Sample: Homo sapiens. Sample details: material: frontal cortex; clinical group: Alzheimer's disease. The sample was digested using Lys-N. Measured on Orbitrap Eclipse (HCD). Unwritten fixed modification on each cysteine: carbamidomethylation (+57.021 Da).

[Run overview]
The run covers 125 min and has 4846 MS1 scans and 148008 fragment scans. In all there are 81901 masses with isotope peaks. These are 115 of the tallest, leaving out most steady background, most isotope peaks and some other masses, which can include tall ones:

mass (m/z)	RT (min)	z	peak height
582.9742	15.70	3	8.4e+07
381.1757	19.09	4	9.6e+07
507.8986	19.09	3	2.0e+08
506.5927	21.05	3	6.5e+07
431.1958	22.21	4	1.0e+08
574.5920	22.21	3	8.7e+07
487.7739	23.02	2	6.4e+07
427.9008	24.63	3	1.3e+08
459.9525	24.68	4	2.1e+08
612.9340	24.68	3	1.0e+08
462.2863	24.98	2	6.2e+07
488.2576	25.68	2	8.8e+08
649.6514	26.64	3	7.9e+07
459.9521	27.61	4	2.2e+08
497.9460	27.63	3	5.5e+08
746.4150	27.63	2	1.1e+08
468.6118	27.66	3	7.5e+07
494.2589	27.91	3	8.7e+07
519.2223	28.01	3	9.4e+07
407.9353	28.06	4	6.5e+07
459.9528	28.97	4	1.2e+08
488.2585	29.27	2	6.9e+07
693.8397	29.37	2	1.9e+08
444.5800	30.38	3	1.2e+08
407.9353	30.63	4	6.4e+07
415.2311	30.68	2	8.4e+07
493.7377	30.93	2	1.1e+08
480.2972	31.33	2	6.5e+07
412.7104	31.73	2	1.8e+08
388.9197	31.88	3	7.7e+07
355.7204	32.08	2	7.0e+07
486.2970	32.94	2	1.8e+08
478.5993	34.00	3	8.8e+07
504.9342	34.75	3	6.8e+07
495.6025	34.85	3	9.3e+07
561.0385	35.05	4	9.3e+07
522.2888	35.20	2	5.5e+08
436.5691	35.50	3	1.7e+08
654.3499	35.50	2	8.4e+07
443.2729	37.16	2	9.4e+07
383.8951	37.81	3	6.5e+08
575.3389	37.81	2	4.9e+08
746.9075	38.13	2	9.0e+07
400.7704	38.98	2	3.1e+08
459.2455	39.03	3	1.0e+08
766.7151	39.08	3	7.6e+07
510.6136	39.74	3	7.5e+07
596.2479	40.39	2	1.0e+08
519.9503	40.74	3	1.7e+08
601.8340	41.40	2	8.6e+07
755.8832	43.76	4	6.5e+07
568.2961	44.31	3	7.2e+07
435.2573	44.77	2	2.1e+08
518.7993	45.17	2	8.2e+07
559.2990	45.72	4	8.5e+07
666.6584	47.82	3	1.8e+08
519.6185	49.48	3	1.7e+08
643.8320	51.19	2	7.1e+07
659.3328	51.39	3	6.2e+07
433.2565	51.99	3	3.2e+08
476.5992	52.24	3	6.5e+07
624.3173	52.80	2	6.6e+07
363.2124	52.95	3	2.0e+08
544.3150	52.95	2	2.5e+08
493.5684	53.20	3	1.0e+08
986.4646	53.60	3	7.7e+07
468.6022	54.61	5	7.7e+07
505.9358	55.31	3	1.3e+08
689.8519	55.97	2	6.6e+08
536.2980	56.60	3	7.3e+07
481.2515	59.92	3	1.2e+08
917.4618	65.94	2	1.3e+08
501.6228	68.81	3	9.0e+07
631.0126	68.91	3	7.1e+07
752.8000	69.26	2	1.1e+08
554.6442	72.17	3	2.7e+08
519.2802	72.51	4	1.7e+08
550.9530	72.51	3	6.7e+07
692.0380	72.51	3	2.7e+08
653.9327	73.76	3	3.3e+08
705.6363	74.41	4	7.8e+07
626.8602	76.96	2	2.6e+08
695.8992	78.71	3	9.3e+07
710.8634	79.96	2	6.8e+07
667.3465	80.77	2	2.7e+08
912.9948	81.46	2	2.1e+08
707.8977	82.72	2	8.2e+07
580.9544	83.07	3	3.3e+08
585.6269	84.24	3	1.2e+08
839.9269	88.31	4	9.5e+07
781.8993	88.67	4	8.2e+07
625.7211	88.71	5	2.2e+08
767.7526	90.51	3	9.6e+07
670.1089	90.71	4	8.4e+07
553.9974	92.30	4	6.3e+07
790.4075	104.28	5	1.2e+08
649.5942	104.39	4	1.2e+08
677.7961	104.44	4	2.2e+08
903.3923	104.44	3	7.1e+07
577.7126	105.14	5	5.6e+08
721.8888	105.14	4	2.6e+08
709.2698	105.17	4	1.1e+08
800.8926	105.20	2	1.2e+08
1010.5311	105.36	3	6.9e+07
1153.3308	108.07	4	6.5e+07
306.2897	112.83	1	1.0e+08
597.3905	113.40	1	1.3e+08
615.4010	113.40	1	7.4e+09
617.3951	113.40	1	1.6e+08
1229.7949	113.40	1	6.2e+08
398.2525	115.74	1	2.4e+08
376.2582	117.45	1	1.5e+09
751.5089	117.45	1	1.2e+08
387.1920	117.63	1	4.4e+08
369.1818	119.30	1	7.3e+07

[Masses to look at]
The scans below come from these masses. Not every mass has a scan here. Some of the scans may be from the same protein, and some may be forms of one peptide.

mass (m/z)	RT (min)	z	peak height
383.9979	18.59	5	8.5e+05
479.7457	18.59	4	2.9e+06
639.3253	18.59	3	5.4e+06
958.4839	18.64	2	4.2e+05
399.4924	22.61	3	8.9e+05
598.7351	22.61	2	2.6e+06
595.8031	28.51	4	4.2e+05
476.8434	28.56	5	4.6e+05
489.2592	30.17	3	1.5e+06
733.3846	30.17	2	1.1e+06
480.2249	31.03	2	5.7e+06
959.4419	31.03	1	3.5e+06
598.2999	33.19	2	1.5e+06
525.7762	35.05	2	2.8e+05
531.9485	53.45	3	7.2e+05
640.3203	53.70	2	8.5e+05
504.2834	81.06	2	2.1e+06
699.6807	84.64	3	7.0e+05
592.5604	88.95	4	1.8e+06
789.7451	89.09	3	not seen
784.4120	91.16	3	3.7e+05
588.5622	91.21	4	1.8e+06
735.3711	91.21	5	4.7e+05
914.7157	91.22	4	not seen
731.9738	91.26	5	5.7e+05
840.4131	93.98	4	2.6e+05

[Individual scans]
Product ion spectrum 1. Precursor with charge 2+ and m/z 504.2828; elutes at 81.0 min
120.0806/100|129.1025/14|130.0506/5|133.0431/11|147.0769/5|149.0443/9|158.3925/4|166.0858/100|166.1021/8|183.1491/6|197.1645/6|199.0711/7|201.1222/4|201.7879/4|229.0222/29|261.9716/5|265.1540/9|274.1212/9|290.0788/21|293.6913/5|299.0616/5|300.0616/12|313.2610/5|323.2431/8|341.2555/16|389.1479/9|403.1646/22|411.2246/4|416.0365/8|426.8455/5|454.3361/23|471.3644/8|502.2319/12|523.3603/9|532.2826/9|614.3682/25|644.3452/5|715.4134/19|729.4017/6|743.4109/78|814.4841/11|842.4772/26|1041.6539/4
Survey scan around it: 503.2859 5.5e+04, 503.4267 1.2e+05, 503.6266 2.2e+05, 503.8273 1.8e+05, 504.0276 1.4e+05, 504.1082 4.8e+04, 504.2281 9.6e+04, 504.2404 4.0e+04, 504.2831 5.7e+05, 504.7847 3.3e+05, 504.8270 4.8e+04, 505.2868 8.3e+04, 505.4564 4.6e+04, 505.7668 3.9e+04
Fragment ions: 166.0858 [y1 +F]; 265.1540 [y2 +V]; 341.2555 [b3 +KLV]; 454.3361 [b4 +L]; 614.3682 [b5 +C]; 743.4109 [b6 +E]; 842.4772 [b7 +V]; 323.2431 [b3-H2O]; 313.2610 [a3]; 715.4134 [a6]; 814.4841 [a7]; 274.1212 [internal LC]; 290.0788 [internal CE]; 389.1479 [internal CEV]; 403.1646 [internal LCE]; 502.2319 [internal VLCE]; 120.0806 [immonium F]; 133.0431 [immonium C(cam)]
Peptide call: KLVLCEVF
Confidence in the match: 99%
Close rivals: none found

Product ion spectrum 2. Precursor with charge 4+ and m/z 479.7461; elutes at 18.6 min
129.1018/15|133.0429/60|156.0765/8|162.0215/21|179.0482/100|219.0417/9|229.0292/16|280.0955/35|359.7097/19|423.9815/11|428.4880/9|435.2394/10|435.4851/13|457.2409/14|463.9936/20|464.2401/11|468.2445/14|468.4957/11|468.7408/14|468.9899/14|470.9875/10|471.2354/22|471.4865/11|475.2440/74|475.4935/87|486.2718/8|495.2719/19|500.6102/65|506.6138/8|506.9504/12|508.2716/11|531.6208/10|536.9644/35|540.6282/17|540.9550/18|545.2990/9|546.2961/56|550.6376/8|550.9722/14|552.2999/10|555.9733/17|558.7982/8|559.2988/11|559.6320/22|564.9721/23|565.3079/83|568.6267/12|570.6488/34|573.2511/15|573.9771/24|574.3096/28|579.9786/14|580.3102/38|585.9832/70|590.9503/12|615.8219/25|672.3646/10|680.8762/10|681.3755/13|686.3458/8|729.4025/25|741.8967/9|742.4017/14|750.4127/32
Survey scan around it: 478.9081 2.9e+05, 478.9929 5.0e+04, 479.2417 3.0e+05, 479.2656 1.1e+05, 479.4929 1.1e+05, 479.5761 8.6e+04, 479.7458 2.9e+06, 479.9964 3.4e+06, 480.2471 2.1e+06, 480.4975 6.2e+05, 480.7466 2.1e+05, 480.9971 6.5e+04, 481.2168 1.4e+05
Fragment ions: 179.0482 [y1 +C]; 280.0955 [y2 +T]; 573.2511 [y4 +RH]; 686.3458 [y5 +L]; 359.7097 [b5++]; 508.2716 [b8++ +PAE]; 558.7982 [b9++ +T]; 615.8219 [b10++ +N]; 672.3646 [b11++ +L]; 750.4127 [b12++ +R]; 500.6102 [b12+++]; 546.2961 [b13+++ +H]; 579.9786 [b14+++ +T]; 435.2394 [b7-NH3++]; 741.8967 [b12-NH3++]; 475.2440 [p-H2O++++]; 475.4935 [p-NH3++++]; 133.0429 [immonium C(cam)]; 559.2988 [b9++ isotope]; 742.4017 [b12-NH3++ isotope]
Peptide call: KYNRRPAETNLRHTC
Confidence in the match: 99%
Close rivals: none found

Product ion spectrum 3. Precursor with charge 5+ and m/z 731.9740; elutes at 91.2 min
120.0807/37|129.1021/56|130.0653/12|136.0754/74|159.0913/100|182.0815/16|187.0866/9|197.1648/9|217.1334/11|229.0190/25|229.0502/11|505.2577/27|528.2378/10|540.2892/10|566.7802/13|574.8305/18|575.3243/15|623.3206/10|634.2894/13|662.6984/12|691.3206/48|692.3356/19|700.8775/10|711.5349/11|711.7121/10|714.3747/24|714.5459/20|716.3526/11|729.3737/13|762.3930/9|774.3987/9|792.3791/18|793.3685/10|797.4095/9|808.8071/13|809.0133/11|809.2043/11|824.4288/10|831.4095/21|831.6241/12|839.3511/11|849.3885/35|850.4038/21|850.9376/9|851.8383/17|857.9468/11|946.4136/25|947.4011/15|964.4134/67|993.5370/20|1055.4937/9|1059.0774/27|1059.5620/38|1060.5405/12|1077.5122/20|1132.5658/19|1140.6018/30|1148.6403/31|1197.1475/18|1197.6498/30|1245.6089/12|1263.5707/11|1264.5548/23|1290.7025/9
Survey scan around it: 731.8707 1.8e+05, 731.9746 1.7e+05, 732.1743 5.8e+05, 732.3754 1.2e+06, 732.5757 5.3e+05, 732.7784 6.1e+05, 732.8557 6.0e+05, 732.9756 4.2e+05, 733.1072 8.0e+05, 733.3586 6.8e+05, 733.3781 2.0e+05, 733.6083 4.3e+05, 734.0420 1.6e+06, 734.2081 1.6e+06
Fragment ions: 505.2577 [y4]; 634.2894 [y5 +E]; 691.3206 [y6 +G]; 792.3791 [y7 +T]; 849.3885 [y8 +G]; 964.4134 [y9 +D]; 1077.5122 [y10 +I]; 1263.5707 [y11 +W]; 1148.6403 [b10]; 574.8305 [b10++]; 993.5370 [b18++]; 662.6984 [b18+++]; 1059.0774 [b19++ +M]; 1140.6018 [b20++ +Y]; 1197.1475 [b21++ +I]; 946.4136 [y9-H2O]; 947.4011 [y9-NH3]; 1245.6089 [y22-H2O++]; 136.0754 [immonium Y]; 159.0913 [immonium W]; 1197.6498 [b21++ isotope]
Peptide call: KGIKQVYMSLPQGEKVQAMYIWIDGTGEGLRC
Confidence in the match: 90%
Close rivals: none found

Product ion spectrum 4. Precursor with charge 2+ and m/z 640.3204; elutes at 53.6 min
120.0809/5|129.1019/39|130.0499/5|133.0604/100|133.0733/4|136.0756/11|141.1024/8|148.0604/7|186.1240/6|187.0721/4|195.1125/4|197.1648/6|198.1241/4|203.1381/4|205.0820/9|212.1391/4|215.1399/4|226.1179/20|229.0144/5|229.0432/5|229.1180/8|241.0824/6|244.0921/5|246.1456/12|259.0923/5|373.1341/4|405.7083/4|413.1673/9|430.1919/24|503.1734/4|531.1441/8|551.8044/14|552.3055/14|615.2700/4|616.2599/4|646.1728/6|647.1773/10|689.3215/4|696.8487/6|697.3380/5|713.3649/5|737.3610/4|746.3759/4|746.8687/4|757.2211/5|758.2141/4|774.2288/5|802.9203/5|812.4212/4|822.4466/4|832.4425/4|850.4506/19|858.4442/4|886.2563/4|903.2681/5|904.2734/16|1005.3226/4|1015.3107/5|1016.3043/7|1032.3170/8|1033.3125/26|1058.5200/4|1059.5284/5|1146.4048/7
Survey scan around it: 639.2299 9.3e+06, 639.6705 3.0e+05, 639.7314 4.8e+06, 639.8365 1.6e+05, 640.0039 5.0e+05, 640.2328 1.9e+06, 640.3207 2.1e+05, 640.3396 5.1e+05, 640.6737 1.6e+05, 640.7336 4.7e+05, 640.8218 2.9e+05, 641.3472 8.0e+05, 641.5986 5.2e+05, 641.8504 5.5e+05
Fragment ions: 148.0604 [y1 +E]; 205.0820 [y2 +G]; 430.1919 [y4 +PQ]; 737.3610 [b6]; 850.4506 [b7 +L]; 130.0499 [y1-H2O]; 187.0721 [y2-H2O]; 413.1673 [y4-NH3]; 832.4425 [b7-H2O]; 136.0756 [immonium Y]
Peptide call: KQVYMSLPQGE
Confidence in the match: 90%
Close rivals: none found

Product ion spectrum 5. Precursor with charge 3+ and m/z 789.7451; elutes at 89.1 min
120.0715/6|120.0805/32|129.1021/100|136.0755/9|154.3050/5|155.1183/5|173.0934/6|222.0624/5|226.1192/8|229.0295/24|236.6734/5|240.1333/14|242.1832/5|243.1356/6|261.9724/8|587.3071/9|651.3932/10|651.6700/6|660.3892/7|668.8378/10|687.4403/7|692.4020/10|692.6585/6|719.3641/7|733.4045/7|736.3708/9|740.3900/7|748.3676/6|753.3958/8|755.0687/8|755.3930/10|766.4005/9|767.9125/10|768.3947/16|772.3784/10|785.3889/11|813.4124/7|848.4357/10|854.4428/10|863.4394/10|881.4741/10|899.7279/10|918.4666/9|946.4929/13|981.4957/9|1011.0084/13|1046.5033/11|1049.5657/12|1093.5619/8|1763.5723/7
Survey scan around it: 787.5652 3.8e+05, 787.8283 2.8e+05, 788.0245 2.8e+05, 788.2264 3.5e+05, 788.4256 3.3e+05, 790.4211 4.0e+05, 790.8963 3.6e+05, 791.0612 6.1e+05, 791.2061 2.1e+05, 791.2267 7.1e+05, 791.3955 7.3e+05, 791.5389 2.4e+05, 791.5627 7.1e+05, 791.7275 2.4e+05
Fragment ions: 660.3892 [y6]; 918.4666 [y8 +EE]; 587.3071 [b10++]; 668.8378 [b11++ +Y]; 946.4929 [b16++]; 1011.0084 [b17++ +E]; 243.1356 [b4-H2O++]; 136.0755 [immonium Y]
Peptide call: KAM[Oxidation]REENGLKYIEEAIEKLS
Confidence in the match: 90%
Close rivals: none found

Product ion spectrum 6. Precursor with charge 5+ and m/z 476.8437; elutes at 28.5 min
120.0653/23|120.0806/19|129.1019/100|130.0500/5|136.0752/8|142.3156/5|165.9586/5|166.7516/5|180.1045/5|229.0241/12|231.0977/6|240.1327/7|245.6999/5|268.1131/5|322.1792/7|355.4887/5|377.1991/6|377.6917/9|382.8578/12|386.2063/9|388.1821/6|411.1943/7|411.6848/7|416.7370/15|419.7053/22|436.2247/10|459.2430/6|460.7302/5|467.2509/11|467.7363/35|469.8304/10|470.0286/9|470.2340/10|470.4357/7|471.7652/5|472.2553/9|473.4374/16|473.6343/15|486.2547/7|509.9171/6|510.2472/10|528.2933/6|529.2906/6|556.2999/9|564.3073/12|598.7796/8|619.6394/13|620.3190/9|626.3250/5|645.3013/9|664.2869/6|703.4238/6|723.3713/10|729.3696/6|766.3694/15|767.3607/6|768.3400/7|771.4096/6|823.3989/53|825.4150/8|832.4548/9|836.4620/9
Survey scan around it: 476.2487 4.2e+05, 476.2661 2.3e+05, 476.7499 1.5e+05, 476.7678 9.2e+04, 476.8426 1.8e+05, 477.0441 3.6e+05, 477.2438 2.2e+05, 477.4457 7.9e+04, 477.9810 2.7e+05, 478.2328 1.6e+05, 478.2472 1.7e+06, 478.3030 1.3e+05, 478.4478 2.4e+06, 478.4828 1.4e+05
Fragment ions: 120.0653 [y1 +T]; 377.1991 [y3 +EK]; 768.3400 [y6 +EDF]; 598.7796 [y9++ +KYH]; 322.1792 [b5++]; 771.4096 [b6 +Q]; 386.2063 [b6++]; 619.6394 [b15+++]; 626.3250 [b5-NH3]; 377.6917 [b6-NH3++]; 473.4374 [p-NH3^5]; 120.0806 [immonium F]; 136.0752 [immonium Y]; 473.6343 [p-NH3^5 isotope]
Peptide call: KRTQEQISNVKYHEDFEKT
Confidence in the match: 90%
Close rivals: none found

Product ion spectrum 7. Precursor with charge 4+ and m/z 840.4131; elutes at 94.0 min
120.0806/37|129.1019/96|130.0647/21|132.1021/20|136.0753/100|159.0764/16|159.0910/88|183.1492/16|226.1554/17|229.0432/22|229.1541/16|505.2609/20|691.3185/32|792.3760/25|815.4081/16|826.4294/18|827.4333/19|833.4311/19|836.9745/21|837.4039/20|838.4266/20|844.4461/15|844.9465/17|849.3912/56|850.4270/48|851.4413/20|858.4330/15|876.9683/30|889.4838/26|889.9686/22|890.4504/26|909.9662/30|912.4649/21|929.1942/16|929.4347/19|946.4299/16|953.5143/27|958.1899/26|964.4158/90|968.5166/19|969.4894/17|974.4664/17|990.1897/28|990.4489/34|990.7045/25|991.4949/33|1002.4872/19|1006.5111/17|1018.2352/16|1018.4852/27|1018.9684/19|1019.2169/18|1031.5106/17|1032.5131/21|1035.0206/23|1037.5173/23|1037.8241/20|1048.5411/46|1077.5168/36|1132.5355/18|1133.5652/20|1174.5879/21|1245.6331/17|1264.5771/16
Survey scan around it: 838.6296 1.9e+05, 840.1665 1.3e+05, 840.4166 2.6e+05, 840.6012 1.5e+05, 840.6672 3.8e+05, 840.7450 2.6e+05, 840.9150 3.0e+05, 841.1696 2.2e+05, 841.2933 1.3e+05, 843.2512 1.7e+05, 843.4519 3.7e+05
Against scan 3, this peptide measures about 297.21 Da lighter. Recurring here: scan 3's y4, y6, y7, y8, y9 and y10. Moved by the same mass, divided by the ion's charge: scan 3's b10 to 851.4413 (b7 here), b18++ to 844.9465 (b15++ here), b21++ to 1048.5411 (b18++ here).
Fragment ions: 505.2609 [y4]; 691.3185 [y6 +GE]; 792.3760 [y7 +T]; 849.3912 [y8 +G]; 964.4158 [y9 +D]; 1077.5168 [y10 +I]; 851.4413 [b7]; 1133.5652 [b10 +PQG]; 844.9465 [b15++]; 1048.5411 [b18++ +MYI]; 837.4039 [b21+++ +WID]; 946.4299 [y9-H2O]; 1245.6331 [y22-H2O++]; 833.4311 [b7-H2O]; 136.0753 [immonium Y]; 159.0910 [immonium W]
Peptide call: KQ[Deamidated]VYMSLPQGEKVQAMYIWIDGTGEGLRC
Confidence in the match: 80%
Close rivals: none found

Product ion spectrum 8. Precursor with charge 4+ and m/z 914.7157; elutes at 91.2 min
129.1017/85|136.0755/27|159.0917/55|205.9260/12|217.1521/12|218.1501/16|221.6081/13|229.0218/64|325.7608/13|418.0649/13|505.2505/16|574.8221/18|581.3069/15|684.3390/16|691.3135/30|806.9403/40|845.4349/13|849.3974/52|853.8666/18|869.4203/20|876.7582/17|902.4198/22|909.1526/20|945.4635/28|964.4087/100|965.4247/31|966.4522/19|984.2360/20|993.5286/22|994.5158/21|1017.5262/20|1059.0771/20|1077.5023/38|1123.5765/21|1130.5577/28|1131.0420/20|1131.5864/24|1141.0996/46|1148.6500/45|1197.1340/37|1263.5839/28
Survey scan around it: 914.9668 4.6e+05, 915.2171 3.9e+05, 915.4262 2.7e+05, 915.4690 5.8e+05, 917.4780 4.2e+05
The same neutral mass as scan 3, in a different charge state and at about the same time. Recurring here: that scan's b19++, b21++, y4, y6, y8, y9, y10 and y11.
Fragment ions: 505.2505 [y4]; 691.3135 [y6 +GE]; 849.3974 [y8 +GT]; 964.4087 [y9 +D]; 1077.5023 [y10 +I]; 1263.5839 [y11 +W]; 1148.6500 [b10]; 574.8221 [b10++]; 993.5286 [b18++]; 1059.0771 [b19++ +M]; 1197.1340 [b21++ +YI]; 1131.5864 [b20-H2O++]; 136.0755 [immonium Y]; 159.0917 [immonium W]
Peptide call: KGIKQVYMSLPQGEKVQAMYIWIDGTGEGLRC
Confidence in the match: 90%
Close rivals: none found

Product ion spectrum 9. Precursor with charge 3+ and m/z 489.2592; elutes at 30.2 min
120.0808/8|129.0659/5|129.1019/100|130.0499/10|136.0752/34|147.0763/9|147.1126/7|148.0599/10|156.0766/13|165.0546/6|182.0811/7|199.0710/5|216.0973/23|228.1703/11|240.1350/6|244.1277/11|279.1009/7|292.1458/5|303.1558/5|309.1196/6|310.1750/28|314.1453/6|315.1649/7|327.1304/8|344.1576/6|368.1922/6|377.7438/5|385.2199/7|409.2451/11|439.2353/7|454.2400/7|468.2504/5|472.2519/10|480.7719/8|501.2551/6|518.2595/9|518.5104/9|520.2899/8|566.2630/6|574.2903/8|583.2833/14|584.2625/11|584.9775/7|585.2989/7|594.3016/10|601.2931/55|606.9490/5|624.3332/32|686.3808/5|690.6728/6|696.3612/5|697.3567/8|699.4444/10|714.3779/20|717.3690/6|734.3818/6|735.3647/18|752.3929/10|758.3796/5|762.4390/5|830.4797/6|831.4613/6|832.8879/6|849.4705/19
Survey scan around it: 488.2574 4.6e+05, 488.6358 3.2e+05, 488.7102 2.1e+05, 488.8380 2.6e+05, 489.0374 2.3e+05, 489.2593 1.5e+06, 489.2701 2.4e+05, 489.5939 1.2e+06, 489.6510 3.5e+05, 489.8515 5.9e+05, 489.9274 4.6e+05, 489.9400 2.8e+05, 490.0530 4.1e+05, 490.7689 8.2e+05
Fragment ions: 182.0811 [y1 +Y]; 310.1750 [y2 +K]; 409.2451 [y3 +V]; 624.3332 [y5 +SQ]; 752.3929 [y6 +Q]; 385.2199 [b3 +KQQ]; 472.2519 [b4 +S]; 601.2931 [b5 +E]; 714.3779 [b6 +L]; 147.0763 [y2-NH3++]; 734.3818 [y6-H2O]; 735.3647 [y6-NH3]; 240.1350 [b2-NH3]; 120.0808 [b2-H2O++]; 368.1922 [b3-NH3]; 454.2400 [b4-H2O]; 583.2833 [b5-H2O]; 584.2625 [b5-NH3]; 292.1458 [b5-H2O++]; 696.3612 [b6-H2O]; 697.3567 [b6-NH3]; 686.3808 [a6]; 216.0973 [internal QS]; 228.1703 [internal VK]; 315.1649 [internal SQV]; 344.1576 [internal QQS]; 136.0752 [immonium Y]
Peptide call: KQQSELQSQVKY
Confidence in the match: 99%
Close rivals: none found

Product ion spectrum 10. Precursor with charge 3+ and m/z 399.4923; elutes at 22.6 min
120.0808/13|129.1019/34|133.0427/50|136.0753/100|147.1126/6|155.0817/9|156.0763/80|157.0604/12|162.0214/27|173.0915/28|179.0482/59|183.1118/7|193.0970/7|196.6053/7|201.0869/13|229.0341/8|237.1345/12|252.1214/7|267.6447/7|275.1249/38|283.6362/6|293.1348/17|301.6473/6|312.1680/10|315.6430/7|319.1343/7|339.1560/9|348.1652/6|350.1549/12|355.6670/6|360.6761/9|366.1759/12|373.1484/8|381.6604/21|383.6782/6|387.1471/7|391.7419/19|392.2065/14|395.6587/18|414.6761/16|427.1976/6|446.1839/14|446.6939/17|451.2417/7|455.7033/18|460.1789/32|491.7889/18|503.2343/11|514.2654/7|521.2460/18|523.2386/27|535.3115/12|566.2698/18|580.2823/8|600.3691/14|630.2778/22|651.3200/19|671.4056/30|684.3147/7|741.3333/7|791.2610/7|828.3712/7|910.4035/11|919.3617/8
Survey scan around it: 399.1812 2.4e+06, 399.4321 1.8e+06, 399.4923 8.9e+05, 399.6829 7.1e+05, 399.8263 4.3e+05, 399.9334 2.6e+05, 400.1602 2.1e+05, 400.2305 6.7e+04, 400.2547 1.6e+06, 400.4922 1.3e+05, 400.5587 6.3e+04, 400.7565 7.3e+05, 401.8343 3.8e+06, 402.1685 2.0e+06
Fragment ions: 179.0482 [y1 +C]; 630.2778 [b5]; 315.6430 [b5++]; 395.6587 [b6++ +C]; 460.1789 [b7++ +E]; 387.1471 [b6-NH3++]; 120.0808 [immonium F]; 133.0427 [immonium C(cam)]
Peptide call: KGCFHCEVC
Confidence in the match: 99%
Close rivals: none found

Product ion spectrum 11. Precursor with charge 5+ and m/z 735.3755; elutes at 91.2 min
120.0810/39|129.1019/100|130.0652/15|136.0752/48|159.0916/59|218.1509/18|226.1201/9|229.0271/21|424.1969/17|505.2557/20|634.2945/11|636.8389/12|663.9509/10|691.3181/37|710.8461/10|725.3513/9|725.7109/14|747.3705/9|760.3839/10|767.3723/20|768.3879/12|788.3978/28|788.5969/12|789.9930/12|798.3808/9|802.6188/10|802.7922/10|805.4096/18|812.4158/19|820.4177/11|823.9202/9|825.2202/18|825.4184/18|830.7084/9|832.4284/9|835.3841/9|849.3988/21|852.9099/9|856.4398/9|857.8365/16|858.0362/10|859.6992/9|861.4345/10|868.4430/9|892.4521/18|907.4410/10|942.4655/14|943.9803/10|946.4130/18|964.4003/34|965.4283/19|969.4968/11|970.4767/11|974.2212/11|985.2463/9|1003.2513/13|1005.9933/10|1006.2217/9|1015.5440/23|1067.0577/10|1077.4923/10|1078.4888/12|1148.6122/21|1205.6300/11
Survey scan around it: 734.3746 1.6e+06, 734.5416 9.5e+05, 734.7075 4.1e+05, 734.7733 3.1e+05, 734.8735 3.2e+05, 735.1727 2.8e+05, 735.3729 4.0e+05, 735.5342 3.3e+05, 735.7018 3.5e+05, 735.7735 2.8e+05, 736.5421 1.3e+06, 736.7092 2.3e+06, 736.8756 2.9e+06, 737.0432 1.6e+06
Fragment ions: 505.2557 [y4]; 634.2945 [y5 +E]; 691.3181 [y6 +G]; 849.3988 [y8 +GT]; 964.4003 [y9 +D]; 1077.4923 [y10 +I]; 1067.0577 [b19++]; 1148.6122 [b20++ +Y]; 946.4130 [y9-H2O]; 136.0752 [immonium Y]; 159.0916 [immonium W]; 1078.4888 [y10 isotope]
Peptide call: KGIKQVYM[Oxidation]SLPQGEKVQAMYIWIDGTGEGLRC with an M+1 precursor
Confidence in the match: 60%
Close rivals: KGIKQVYMSLPQGEKVQAM[Oxidation]YIWIDGTGEGLRC with an M+1 precursor (prob. 20%)
The peaks do not settle the modification site.

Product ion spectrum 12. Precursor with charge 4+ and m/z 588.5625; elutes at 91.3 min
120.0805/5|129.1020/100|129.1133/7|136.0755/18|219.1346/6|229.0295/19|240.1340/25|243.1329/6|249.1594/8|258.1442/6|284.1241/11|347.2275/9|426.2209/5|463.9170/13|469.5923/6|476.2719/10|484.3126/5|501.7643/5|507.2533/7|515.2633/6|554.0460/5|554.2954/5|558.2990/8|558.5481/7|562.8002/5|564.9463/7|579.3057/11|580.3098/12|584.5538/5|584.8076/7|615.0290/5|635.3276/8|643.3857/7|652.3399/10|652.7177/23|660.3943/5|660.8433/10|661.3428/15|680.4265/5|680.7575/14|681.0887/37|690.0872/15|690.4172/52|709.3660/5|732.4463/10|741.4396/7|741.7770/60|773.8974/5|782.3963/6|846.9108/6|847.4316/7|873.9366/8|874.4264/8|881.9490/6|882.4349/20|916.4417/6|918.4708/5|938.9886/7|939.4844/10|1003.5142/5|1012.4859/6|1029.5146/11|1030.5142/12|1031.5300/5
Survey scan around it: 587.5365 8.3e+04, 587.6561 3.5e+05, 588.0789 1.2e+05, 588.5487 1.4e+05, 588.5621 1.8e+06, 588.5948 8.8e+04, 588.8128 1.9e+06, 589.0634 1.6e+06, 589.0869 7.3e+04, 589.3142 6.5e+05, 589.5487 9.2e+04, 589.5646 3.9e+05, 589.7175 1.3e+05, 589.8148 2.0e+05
Relative to scan 5, this peptide measures about 15.99 Da lighter. Recurring here: that scan's y6 and y8. Shifted by that mass, divided by the ion's charge: that scan's b10++ to 579.3057, b11++ to 660.8433.
Fragment ions: 219.1346 [y2 +LS]; 347.2275 [y3 +K]; 476.2719 [y4 +E]; 660.3943 [y6 +AI]; 918.4708 [y8 +EE]; 916.4417 [b8]; 1029.5146 [b9 +L]; 515.2633 [b9++]; 579.3057 [b10++ +K]; 660.8433 [b11++ +Y]; 881.9490 [b15++]; 1012.4859 [b9-NH3]; 129.1133 [immonium R]; 136.0755 [immonium Y]; 661.3428 [b11++ isotope]; 1030.5142 [b9 isotope]
Peptide call: KAMREENGLKYIEEAIEKLS
Confidence in the match: 90%
Close rivals: none found

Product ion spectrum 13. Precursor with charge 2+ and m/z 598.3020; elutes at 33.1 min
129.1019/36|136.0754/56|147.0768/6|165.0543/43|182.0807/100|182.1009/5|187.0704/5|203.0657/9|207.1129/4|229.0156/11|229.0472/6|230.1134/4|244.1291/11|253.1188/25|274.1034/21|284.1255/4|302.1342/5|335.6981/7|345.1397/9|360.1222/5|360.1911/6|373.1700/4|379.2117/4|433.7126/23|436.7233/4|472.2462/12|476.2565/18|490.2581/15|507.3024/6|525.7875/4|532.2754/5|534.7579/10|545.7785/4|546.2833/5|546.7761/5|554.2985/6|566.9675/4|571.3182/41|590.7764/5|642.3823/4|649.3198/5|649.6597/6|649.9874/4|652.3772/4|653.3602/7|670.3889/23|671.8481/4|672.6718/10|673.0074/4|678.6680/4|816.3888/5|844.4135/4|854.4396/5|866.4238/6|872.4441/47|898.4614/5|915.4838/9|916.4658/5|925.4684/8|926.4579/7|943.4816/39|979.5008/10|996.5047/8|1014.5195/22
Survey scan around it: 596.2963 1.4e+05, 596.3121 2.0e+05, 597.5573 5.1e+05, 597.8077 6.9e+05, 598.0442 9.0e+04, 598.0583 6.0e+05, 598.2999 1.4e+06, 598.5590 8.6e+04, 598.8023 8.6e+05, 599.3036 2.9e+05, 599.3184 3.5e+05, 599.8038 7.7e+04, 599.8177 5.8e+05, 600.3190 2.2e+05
Fragment ions: 182.0807 [y1 +Y]; 253.1188 [y2 +A]; 472.2462 [b4]; 571.3182 [b5 +V]; 670.3889 [b6 +V]; 335.6981 [b6++]; 379.2117 [b7++ +S]; 872.4441 [b8 +D]; 436.7233 [b8++]; 943.4816 [b9 +A]; 1014.5195 [b10 +A]; 554.2985 [b5-NH3]; 652.3772 [b6-H2O]; 653.3602 [b6-NH3]; 854.4396 [b8-H2O]; 925.4684 [b9-H2O]; 926.4579 [b9-NH3]; 996.5047 [b10-H2O]; 915.4838 [a9]; 187.0704 [internal DA]; 203.0657 [internal SD]; 230.1134 [internal TQ]; 274.1034 [internal SDA]; 284.1255 [internal VSD-H2O]; 302.1342 [internal VSD]; 345.1397 [internal SDAA]; 373.1700 [internal VSDA]; 136.0754 [immonium Y]
Peptide call: KNTQVVSDAAY
Confidence in the match: 99%
Close rivals: none found

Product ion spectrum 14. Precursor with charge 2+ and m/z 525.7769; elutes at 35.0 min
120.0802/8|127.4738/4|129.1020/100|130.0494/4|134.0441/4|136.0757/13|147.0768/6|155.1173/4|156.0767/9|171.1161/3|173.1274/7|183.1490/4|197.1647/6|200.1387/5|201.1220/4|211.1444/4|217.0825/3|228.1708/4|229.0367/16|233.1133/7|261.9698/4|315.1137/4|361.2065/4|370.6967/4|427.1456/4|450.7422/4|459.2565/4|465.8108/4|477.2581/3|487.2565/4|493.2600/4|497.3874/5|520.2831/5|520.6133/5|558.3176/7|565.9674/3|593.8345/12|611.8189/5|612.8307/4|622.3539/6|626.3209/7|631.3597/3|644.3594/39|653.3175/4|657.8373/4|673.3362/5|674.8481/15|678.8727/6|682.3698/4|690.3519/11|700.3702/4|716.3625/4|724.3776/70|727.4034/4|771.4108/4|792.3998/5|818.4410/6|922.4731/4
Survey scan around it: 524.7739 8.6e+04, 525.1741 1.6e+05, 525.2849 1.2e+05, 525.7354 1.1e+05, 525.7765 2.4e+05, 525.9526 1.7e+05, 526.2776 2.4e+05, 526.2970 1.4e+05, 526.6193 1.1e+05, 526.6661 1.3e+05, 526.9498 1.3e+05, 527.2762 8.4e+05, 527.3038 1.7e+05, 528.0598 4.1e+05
Fragment ions: 134.0441 [y1 +D]; 233.1133 [y2 +V]; 361.2065 [y3 +K]; 200.1387 [b2 +KA]; 818.4410 [b7]; 459.2565 [b8++ +V]; 450.7422 [b8-NH3++]; 120.0802 [immonium F]
Peptide call: KAFDEVKVD
Confidence in the match: 90%
Close rivals: none found

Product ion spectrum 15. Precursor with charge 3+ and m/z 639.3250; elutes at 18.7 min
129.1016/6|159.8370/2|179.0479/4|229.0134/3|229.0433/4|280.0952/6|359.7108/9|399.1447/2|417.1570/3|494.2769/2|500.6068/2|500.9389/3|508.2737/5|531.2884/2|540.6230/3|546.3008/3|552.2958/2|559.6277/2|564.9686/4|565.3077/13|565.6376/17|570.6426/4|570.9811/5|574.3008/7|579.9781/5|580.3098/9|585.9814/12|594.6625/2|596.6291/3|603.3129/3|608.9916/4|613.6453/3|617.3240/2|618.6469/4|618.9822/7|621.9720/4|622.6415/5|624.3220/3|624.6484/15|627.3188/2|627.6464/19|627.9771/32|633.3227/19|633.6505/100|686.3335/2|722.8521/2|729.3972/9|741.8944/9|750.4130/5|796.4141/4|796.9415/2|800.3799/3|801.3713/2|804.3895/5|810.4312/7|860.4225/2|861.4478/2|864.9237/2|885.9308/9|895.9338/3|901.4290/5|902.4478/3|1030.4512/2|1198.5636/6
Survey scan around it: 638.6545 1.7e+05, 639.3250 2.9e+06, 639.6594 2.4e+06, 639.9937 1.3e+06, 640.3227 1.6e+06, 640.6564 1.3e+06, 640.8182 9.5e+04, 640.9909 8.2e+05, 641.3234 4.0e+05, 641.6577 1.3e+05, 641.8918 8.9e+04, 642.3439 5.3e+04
Same neutral mass as scan 2, at another charge and at about the same time. The peaks in common include scan 2's b5++, b8++, b12++, y1, y2 and y5.
Fragment ions: 179.0479 [y1 +C]; 280.0952 [y2 +T]; 417.1570 [y3 +H]; 686.3335 [y5 +LR]; 800.3799 [y6 +N]; 901.4290 [y7 +T]; 1198.5636 [y10 +PAE]; 596.6291 [y14+++]; 359.7108 [b5++]; 508.2737 [b8++ +PAE]; 750.4130 [b12++]; 399.1447 [y3-H2O]; 804.3895 [y13-NH3++]; 885.9308 [y14-NH3++]; 741.8944 [b12-NH3++]; 810.4312 [b13-NH3++]; 633.3227 [p-H2O+++]; 633.6505 [p-NH3+++]
Peptide call: KYNRRPAETNLRHTC
Confidence in the match: 99%
Close rivals: none found

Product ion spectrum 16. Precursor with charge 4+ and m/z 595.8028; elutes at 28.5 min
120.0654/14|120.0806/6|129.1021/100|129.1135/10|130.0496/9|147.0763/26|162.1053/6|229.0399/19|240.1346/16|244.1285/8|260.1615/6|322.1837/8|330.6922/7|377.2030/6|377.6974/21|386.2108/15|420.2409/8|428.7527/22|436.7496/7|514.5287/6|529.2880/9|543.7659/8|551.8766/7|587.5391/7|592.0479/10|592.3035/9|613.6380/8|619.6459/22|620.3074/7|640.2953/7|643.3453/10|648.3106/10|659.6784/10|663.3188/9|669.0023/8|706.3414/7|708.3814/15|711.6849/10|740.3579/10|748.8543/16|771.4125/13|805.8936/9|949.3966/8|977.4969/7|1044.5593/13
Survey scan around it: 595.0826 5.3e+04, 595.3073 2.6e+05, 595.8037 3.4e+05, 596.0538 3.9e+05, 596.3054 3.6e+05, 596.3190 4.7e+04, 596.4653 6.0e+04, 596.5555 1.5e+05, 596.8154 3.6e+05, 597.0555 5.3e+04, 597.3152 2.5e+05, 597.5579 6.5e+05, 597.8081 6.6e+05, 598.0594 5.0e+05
Same neutral mass as scan 6, in a different charge state and at about the same time. Recurring here: scan 6's b5++, b6, b6++, b15+++, y1 and y3.
Fragment ions: 120.0654 [y1 +T]; 377.2030 [y3 +EK]; 648.3106 [y10++]; 748.8543 [y12++ +SN]; 643.3453 [b5]; 322.1837 [b5++]; 771.4125 [b6 +Q]; 386.2108 [b6++]; 619.6459 [b15+++]; 711.6849 [b17+++ +FE]; 377.6974 [b6-NH3++]; 120.0806 [immonium F]; 129.1135 [immonium R]
Peptide call: KRTQEQISNVKYHEDFEKT
Confidence in the match: 90%
Close rivals: none found

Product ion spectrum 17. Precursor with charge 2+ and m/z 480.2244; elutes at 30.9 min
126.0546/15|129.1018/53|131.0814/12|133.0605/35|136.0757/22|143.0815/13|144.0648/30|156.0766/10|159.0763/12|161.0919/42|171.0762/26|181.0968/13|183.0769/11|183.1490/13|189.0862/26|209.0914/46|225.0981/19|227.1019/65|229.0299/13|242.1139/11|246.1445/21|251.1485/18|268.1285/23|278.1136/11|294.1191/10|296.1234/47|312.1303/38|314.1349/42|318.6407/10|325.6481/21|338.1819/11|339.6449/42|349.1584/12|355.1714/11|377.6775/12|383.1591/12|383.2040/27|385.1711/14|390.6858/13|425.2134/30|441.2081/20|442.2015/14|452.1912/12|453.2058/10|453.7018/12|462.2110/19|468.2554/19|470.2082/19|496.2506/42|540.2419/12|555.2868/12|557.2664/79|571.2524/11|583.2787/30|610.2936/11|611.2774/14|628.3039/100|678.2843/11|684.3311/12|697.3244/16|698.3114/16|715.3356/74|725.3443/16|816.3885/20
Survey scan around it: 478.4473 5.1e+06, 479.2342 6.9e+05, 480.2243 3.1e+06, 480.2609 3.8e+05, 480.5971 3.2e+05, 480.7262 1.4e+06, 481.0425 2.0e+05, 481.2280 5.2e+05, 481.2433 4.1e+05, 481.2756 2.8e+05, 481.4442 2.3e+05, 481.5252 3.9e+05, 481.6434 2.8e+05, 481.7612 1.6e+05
Fragment ions: 133.0605 [y1 +N]; 246.1445 [y2 +L]; 383.2040 [y3 +H]; 557.2664 [y5 +SS]; 628.3039 [y6 +A]; 715.3356 [y7 +S]; 816.3885 [y8 +T]; 144.0648 [b1 +[Acetyl]-T]; 453.2058 [y4-NH3]; 540.2419 [y5-NH3]; 610.2936 [y6-H2O]; 611.2774 [y6-NH3]; 697.3244 [y7-H2O]; 698.3114 [y7-NH3]; 227.1019 [b2-H2O]; 314.1349 [b3-H2O]; 385.1711 [b4-H2O]; 294.1191 [internal SSH-H2O]; 312.1303 [internal SSH]; 338.1819 [internal SHL]; 425.2134 [internal SSHL]
Peptide call: [Acetyl]-TTSASSHLN
Confidence in the match: 99%
Close rivals: none found

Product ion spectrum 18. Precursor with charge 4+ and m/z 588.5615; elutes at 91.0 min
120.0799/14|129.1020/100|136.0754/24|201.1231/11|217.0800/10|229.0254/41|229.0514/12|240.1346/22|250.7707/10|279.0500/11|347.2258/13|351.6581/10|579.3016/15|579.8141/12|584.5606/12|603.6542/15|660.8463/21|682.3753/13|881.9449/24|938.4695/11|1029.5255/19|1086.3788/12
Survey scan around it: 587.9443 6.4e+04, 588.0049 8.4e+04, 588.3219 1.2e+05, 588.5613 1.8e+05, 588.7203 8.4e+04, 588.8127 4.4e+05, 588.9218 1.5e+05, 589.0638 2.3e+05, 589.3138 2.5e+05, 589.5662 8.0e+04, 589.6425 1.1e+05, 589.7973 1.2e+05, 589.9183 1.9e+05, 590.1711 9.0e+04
The same precursor as scan 12 and at about the same time. The peaks in common include that scan's b9, b10++, b11++, b15++ and y3.
Fragment ions: 347.2258 [y3 +KLS]; 1029.5255 [b9]; 579.3016 [b10++ +K]; 660.8463 [b11++ +Y]; 881.9449 [b15++]; 938.4695 [b16++ +I]; 201.1231 [y2-H2O]; 136.0754 [immonium Y]
Peptide call: KAMREENGLKYIEEAIEKLS
Confidence in the match: 90%
Close rivals: none found

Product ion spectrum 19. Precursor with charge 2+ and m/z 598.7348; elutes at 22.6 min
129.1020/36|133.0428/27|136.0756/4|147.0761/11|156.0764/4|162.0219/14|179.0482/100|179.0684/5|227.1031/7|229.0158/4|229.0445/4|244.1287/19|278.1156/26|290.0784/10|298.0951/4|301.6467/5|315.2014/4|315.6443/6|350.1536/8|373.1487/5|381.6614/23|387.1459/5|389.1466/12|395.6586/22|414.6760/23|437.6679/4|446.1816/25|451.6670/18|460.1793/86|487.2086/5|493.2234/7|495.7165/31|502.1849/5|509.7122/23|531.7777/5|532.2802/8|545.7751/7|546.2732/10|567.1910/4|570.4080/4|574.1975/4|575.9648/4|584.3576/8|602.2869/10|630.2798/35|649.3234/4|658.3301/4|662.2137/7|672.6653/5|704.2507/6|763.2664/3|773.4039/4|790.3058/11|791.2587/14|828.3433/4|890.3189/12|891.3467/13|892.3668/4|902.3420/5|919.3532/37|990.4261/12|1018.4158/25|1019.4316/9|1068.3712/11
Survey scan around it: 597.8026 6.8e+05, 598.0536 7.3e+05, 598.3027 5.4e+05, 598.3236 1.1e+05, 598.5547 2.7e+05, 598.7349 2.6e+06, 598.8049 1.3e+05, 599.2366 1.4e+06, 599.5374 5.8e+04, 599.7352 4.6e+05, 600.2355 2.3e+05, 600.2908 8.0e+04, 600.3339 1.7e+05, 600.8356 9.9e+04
Same neutral mass as scan 10, at another charge and at about the same time. The peaks in common include scan 10's b5, b5++, b6++, b7++ and y1.
Fragment ions: 179.0482 [y1 +C]; 278.1156 [y2 +V]; 567.1910 [y4 +CE]; 704.2507 [y5 +H]; 1068.3712 [y8 +GCF]; 493.2234 [b4]; 630.2798 [b5 +H]; 315.6443 [b5++]; 790.3058 [b6 +C]; 395.6586 [b6++]; 919.3532 [b7 +E]; 460.1793 [b7++]; 1018.4158 [b8 +V]; 509.7122 [b8++]; 389.1466 [y3-H2O]; 387.1459 [b6-NH3++]; 902.3420 [b7-NH3]; 451.6670 [b7-NH3++]; 602.2869 [a5]; 990.4261 [a8]; 290.0784 [internal CE]; 298.0951 [internal HC]; 502.1849 [internal GCFH]; 133.0428 [immonium C(cam)]
Peptide call: KGCFHCEVC
Confidence in the match: 99%
Close rivals: none found

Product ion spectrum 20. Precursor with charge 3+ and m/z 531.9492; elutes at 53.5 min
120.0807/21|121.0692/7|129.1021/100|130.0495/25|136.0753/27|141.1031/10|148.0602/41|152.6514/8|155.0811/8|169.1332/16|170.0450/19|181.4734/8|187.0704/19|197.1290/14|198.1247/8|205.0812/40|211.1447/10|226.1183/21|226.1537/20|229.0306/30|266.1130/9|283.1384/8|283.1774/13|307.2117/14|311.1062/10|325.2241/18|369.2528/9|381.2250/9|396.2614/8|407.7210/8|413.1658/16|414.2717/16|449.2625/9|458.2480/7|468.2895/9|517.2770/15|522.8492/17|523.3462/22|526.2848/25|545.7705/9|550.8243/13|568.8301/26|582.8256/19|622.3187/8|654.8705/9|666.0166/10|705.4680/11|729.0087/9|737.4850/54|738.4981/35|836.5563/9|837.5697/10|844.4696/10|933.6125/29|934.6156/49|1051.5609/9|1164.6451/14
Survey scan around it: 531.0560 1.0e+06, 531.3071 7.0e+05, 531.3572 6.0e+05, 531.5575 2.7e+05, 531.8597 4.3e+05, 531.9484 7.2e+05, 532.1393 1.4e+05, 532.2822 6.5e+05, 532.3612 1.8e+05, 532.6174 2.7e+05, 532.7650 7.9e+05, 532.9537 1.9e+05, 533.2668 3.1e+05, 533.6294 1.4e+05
Relative to scan 4, this peptide measures about 314.20 Da heavier. Shared peaks include scan 4's y1 and y2. Moved by the same mass: that scan's b6 to 1051.5609 (b9 here), b7 to 1164.6451 (b10 here).
Fragment ions: 148.0602 [y1 +E]; 205.0812 [y2 +G]; 1051.5609 [b9]; 526.2848 [b9++]; 1164.6451 [b10 +L]; 582.8256 [b10++]; 130.0495 [y1-H2O]; 187.0704 [y2-H2O]; 413.1658 [y4-NH3]; 141.1031 [b3-H2O++]; 517.2770 [b9-H2O++]; 283.1384 [internal PQG]; 136.0753 [immonium Y]
Peptide call: KGIKQVYM[Oxidation]SLPQGE
Confidence in the match: 90%
Close rivals: none found
Probably mixed in: KPVPLIGPKL, 2+, precursor 531.36. Ions: 226.1537 [b2]; 325.2241 [b3]; 414.2717 [y4]; 705.4680 [b7]; 836.5563 [y8]; 933.6125 [y9]

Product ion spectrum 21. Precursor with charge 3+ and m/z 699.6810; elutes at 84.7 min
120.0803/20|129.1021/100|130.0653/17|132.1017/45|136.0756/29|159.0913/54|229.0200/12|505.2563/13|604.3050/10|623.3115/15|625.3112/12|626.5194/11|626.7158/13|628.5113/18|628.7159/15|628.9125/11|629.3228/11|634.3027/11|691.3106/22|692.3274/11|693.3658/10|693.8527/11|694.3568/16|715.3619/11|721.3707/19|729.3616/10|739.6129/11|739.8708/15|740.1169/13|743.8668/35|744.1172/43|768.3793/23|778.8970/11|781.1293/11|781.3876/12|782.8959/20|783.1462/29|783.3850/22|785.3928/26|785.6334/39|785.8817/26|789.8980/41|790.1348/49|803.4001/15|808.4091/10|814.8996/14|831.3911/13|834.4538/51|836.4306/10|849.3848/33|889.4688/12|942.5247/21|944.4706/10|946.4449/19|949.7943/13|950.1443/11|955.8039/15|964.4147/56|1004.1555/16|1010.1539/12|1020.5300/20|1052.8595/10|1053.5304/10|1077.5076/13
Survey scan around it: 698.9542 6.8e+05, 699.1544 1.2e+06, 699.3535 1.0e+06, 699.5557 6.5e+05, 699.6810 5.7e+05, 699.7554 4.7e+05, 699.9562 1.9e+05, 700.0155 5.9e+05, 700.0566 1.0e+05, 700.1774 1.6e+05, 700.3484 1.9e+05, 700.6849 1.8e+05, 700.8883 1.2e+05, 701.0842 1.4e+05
Relative to scan 3, the neutral mass is about 1558.81 Da lighter. Recurring here: that scan's y4, y5, y6, y8, y9 and y10.
Fragment ions: 505.2563 [y4]; 634.3027 [y5 +E]; 691.3106 [y6 +G]; 849.3848 [y8 +GT]; 964.4147 [y9 +D]; 1077.5076 [y10 +I]; 721.3707 [b6]; 834.4538 [b7 +I]; 1020.5300 [b8 +W]; 831.3911 [y8-H2O]; 136.0756 [immonium Y]; 159.0913 [immonium W]
Peptide call: KVQAMYIWIDGTGEGLRC
Confidence in the match: 90%
Close rivals: none found

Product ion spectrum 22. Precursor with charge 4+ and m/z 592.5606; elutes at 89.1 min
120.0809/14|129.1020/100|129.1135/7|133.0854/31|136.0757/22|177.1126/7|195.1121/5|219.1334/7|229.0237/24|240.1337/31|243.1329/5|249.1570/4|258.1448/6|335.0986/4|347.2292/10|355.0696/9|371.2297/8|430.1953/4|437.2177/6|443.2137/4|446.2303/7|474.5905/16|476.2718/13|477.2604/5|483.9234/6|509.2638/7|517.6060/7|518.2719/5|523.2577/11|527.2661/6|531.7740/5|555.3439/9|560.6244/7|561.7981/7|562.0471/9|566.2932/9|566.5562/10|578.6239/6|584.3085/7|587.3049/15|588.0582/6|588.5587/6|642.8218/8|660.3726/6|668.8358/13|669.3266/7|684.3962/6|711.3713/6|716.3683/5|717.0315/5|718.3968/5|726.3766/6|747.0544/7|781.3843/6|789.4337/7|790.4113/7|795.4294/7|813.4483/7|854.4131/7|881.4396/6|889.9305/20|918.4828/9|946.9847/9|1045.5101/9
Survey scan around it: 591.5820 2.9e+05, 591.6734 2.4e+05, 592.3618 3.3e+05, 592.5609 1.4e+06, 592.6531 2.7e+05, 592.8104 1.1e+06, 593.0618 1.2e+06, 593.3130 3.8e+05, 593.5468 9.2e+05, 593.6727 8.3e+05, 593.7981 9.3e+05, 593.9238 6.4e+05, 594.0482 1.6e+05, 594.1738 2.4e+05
Same neutral mass as scan 5, at another charge and at about the same time. Recurring here: that scan's b10++, b11++ and y8.
Fragment ions: 219.1334 [y2 +LS]; 347.2292 [y3 +K]; 476.2718 [y4 +E]; 789.4337 [y7 +EAI]; 918.4828 [y8 +E]; 718.3968 [y12++]; 747.0544 [y19+++]; 1045.5101 [b9]; 523.2577 [b9++]; 587.3049 [b10++ +K]; 668.8358 [b11++ +Y]; 446.2303 [b11+++]; 483.9234 [b12+++ +I]; 854.4131 [b14++ +EE]; 889.9305 [b15++ +A]; 717.0315 [b18+++ +IEK]; 795.4294 [y14-NH3++]; 243.1329 [b4-H2O++]; 716.3683 [b12-H2O++]; 781.3843 [b13-NH3++]; 881.4396 [b15-NH3++]; 588.0582 [p-H2O++++]; 371.2297 [internal IEK]; 443.2137 [internal IEEA]; 129.1135 [immonium R]; 136.0757 [immonium Y]
Peptide call: KAM[Oxidation]REENGLKYIEEAIEKLS
Confidence in the match: 99%
Close rivals: none found

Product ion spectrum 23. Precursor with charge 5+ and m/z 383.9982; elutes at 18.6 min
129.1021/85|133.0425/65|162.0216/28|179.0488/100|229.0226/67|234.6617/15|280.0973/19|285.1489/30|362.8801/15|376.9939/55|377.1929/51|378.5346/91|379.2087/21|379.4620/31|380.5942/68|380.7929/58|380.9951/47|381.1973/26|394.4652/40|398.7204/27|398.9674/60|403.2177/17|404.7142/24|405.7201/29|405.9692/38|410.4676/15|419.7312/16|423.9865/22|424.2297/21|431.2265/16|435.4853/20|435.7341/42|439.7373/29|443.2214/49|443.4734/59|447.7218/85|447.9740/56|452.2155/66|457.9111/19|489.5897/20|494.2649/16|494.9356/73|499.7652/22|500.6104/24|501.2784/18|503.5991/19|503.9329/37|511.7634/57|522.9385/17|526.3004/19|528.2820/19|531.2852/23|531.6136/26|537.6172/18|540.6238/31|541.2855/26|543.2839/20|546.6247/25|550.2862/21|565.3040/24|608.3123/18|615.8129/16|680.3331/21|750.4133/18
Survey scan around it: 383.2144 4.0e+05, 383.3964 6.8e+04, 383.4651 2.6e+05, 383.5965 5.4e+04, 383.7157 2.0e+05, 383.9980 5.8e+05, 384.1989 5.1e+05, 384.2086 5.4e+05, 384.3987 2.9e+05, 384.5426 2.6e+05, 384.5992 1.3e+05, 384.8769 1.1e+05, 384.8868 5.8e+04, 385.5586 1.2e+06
Same neutral mass as scan 2, at another charge and at about the same time. Shared peaks include scan 2's b10++, b12++, b12+++, y1 and y2.
Fragment ions: 179.0488 [y1 +C]; 280.0973 [y2 +T]; 615.8129 [b10++]; 750.4133 [b12++ +LR]; 500.6104 [b12+++]; 499.7652 [b8-NH3++]; 550.2862 [b9-NH3++]; 380.5942 [p-NH3^5]; 133.0425 [immonium C(cam)]; 380.7929 [p-NH3^5 isotope]; 380.9951 [p-NH3^5 2nd isotope]; 381.1973 [p-NH3^5 3rd isotope]
Peptide call: KYNRRPAETNLRHTC
Confidence in the match: 90%
Close rivals: none found

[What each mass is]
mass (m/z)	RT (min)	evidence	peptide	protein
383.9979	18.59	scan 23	KYNRRPAETNLRHTC	GLUL
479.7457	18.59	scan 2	KYNRRPAETNLRHTC	GLUL
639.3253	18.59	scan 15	KYNRRPAETNLRHTC	GLUL
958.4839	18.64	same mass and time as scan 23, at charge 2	KYNRRPAETNLRHTC	GLUL
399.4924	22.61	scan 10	KGCFHCEVC	NEBL
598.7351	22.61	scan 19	KGCFHCEVC	NEBL
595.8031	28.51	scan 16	KRTQEQISNVKYHEDFEKT	NEBL
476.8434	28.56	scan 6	KRTQEQISNVKYHEDFEKT	NEBL
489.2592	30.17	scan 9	KQQSELQSQVKY	NEBL
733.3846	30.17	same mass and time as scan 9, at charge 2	KQQSELQSQVKY	NEBL
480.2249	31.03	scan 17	[Acetyl]-TTSASSHLN	GLUL
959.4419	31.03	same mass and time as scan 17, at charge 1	[Acetyl]-TTSASSHLN	GLUL
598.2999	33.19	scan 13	KNTQVVSDAAY	NEBL (or a close relative)
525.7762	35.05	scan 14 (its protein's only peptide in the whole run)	KAFDEVKVD	PLEKHO2 (rests on one peptide)
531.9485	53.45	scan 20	KGIKQVYM[Oxidation]SLPQGE	GLUL
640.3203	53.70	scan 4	KQVYMSLPQGE	GLUL
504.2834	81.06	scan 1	KLVLCEVF	GLUL
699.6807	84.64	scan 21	KVQAMYIWIDGTGEGLRC	GLUL
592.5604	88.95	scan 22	KAM[Oxidation]REENGLKYIEEAIEKLS	GLUL
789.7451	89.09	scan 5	KAM[Oxidation]REENGLKYIEEAIEKLS	GLUL
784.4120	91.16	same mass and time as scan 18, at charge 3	KAMREENGLKYIEEAIEKLS	GLUL
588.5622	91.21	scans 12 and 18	KAMREENGLKYIEEAIEKLS	GLUL
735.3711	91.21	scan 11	KGIKQVYM[Oxidation]SLPQGEKVQAMYIWIDGTGEGLRC with an M+1 precursor (site uncertain)	GLUL
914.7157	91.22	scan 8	KGIKQVYMSLPQGEKVQAMYIWIDGTGEGLRC	GLUL
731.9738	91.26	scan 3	KGIKQVYMSLPQGEKVQAMYIWIDGTGEGLRC	GLUL
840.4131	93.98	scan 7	KQ[Deamidated]VYMSLPQGEKVQAMYIWIDGTGEGLRC (uncertain)	GLUL, if the peptide is right

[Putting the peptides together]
- Scans 1, 2, 3, 4, 5, 8, 11, 12, 15, 17, 18, 20, 21, 22 and 23: 8 peptides of Glutamine synthetase (GLUL, P15104). These scans cover residues 2-42, 95-117 and 259-278 of its 373 residues. Scan 7 may belong here too.
- Scans 6, 9, 10, 13, 16 and 19: 4 peptides of Isoform 2 of Nebulette (NEBL, O76041-2). These scans cover residues 27-35, 75-86, 111-129 and 148-158 of its 270 residues. 1 of the peptides could also come from a close relative.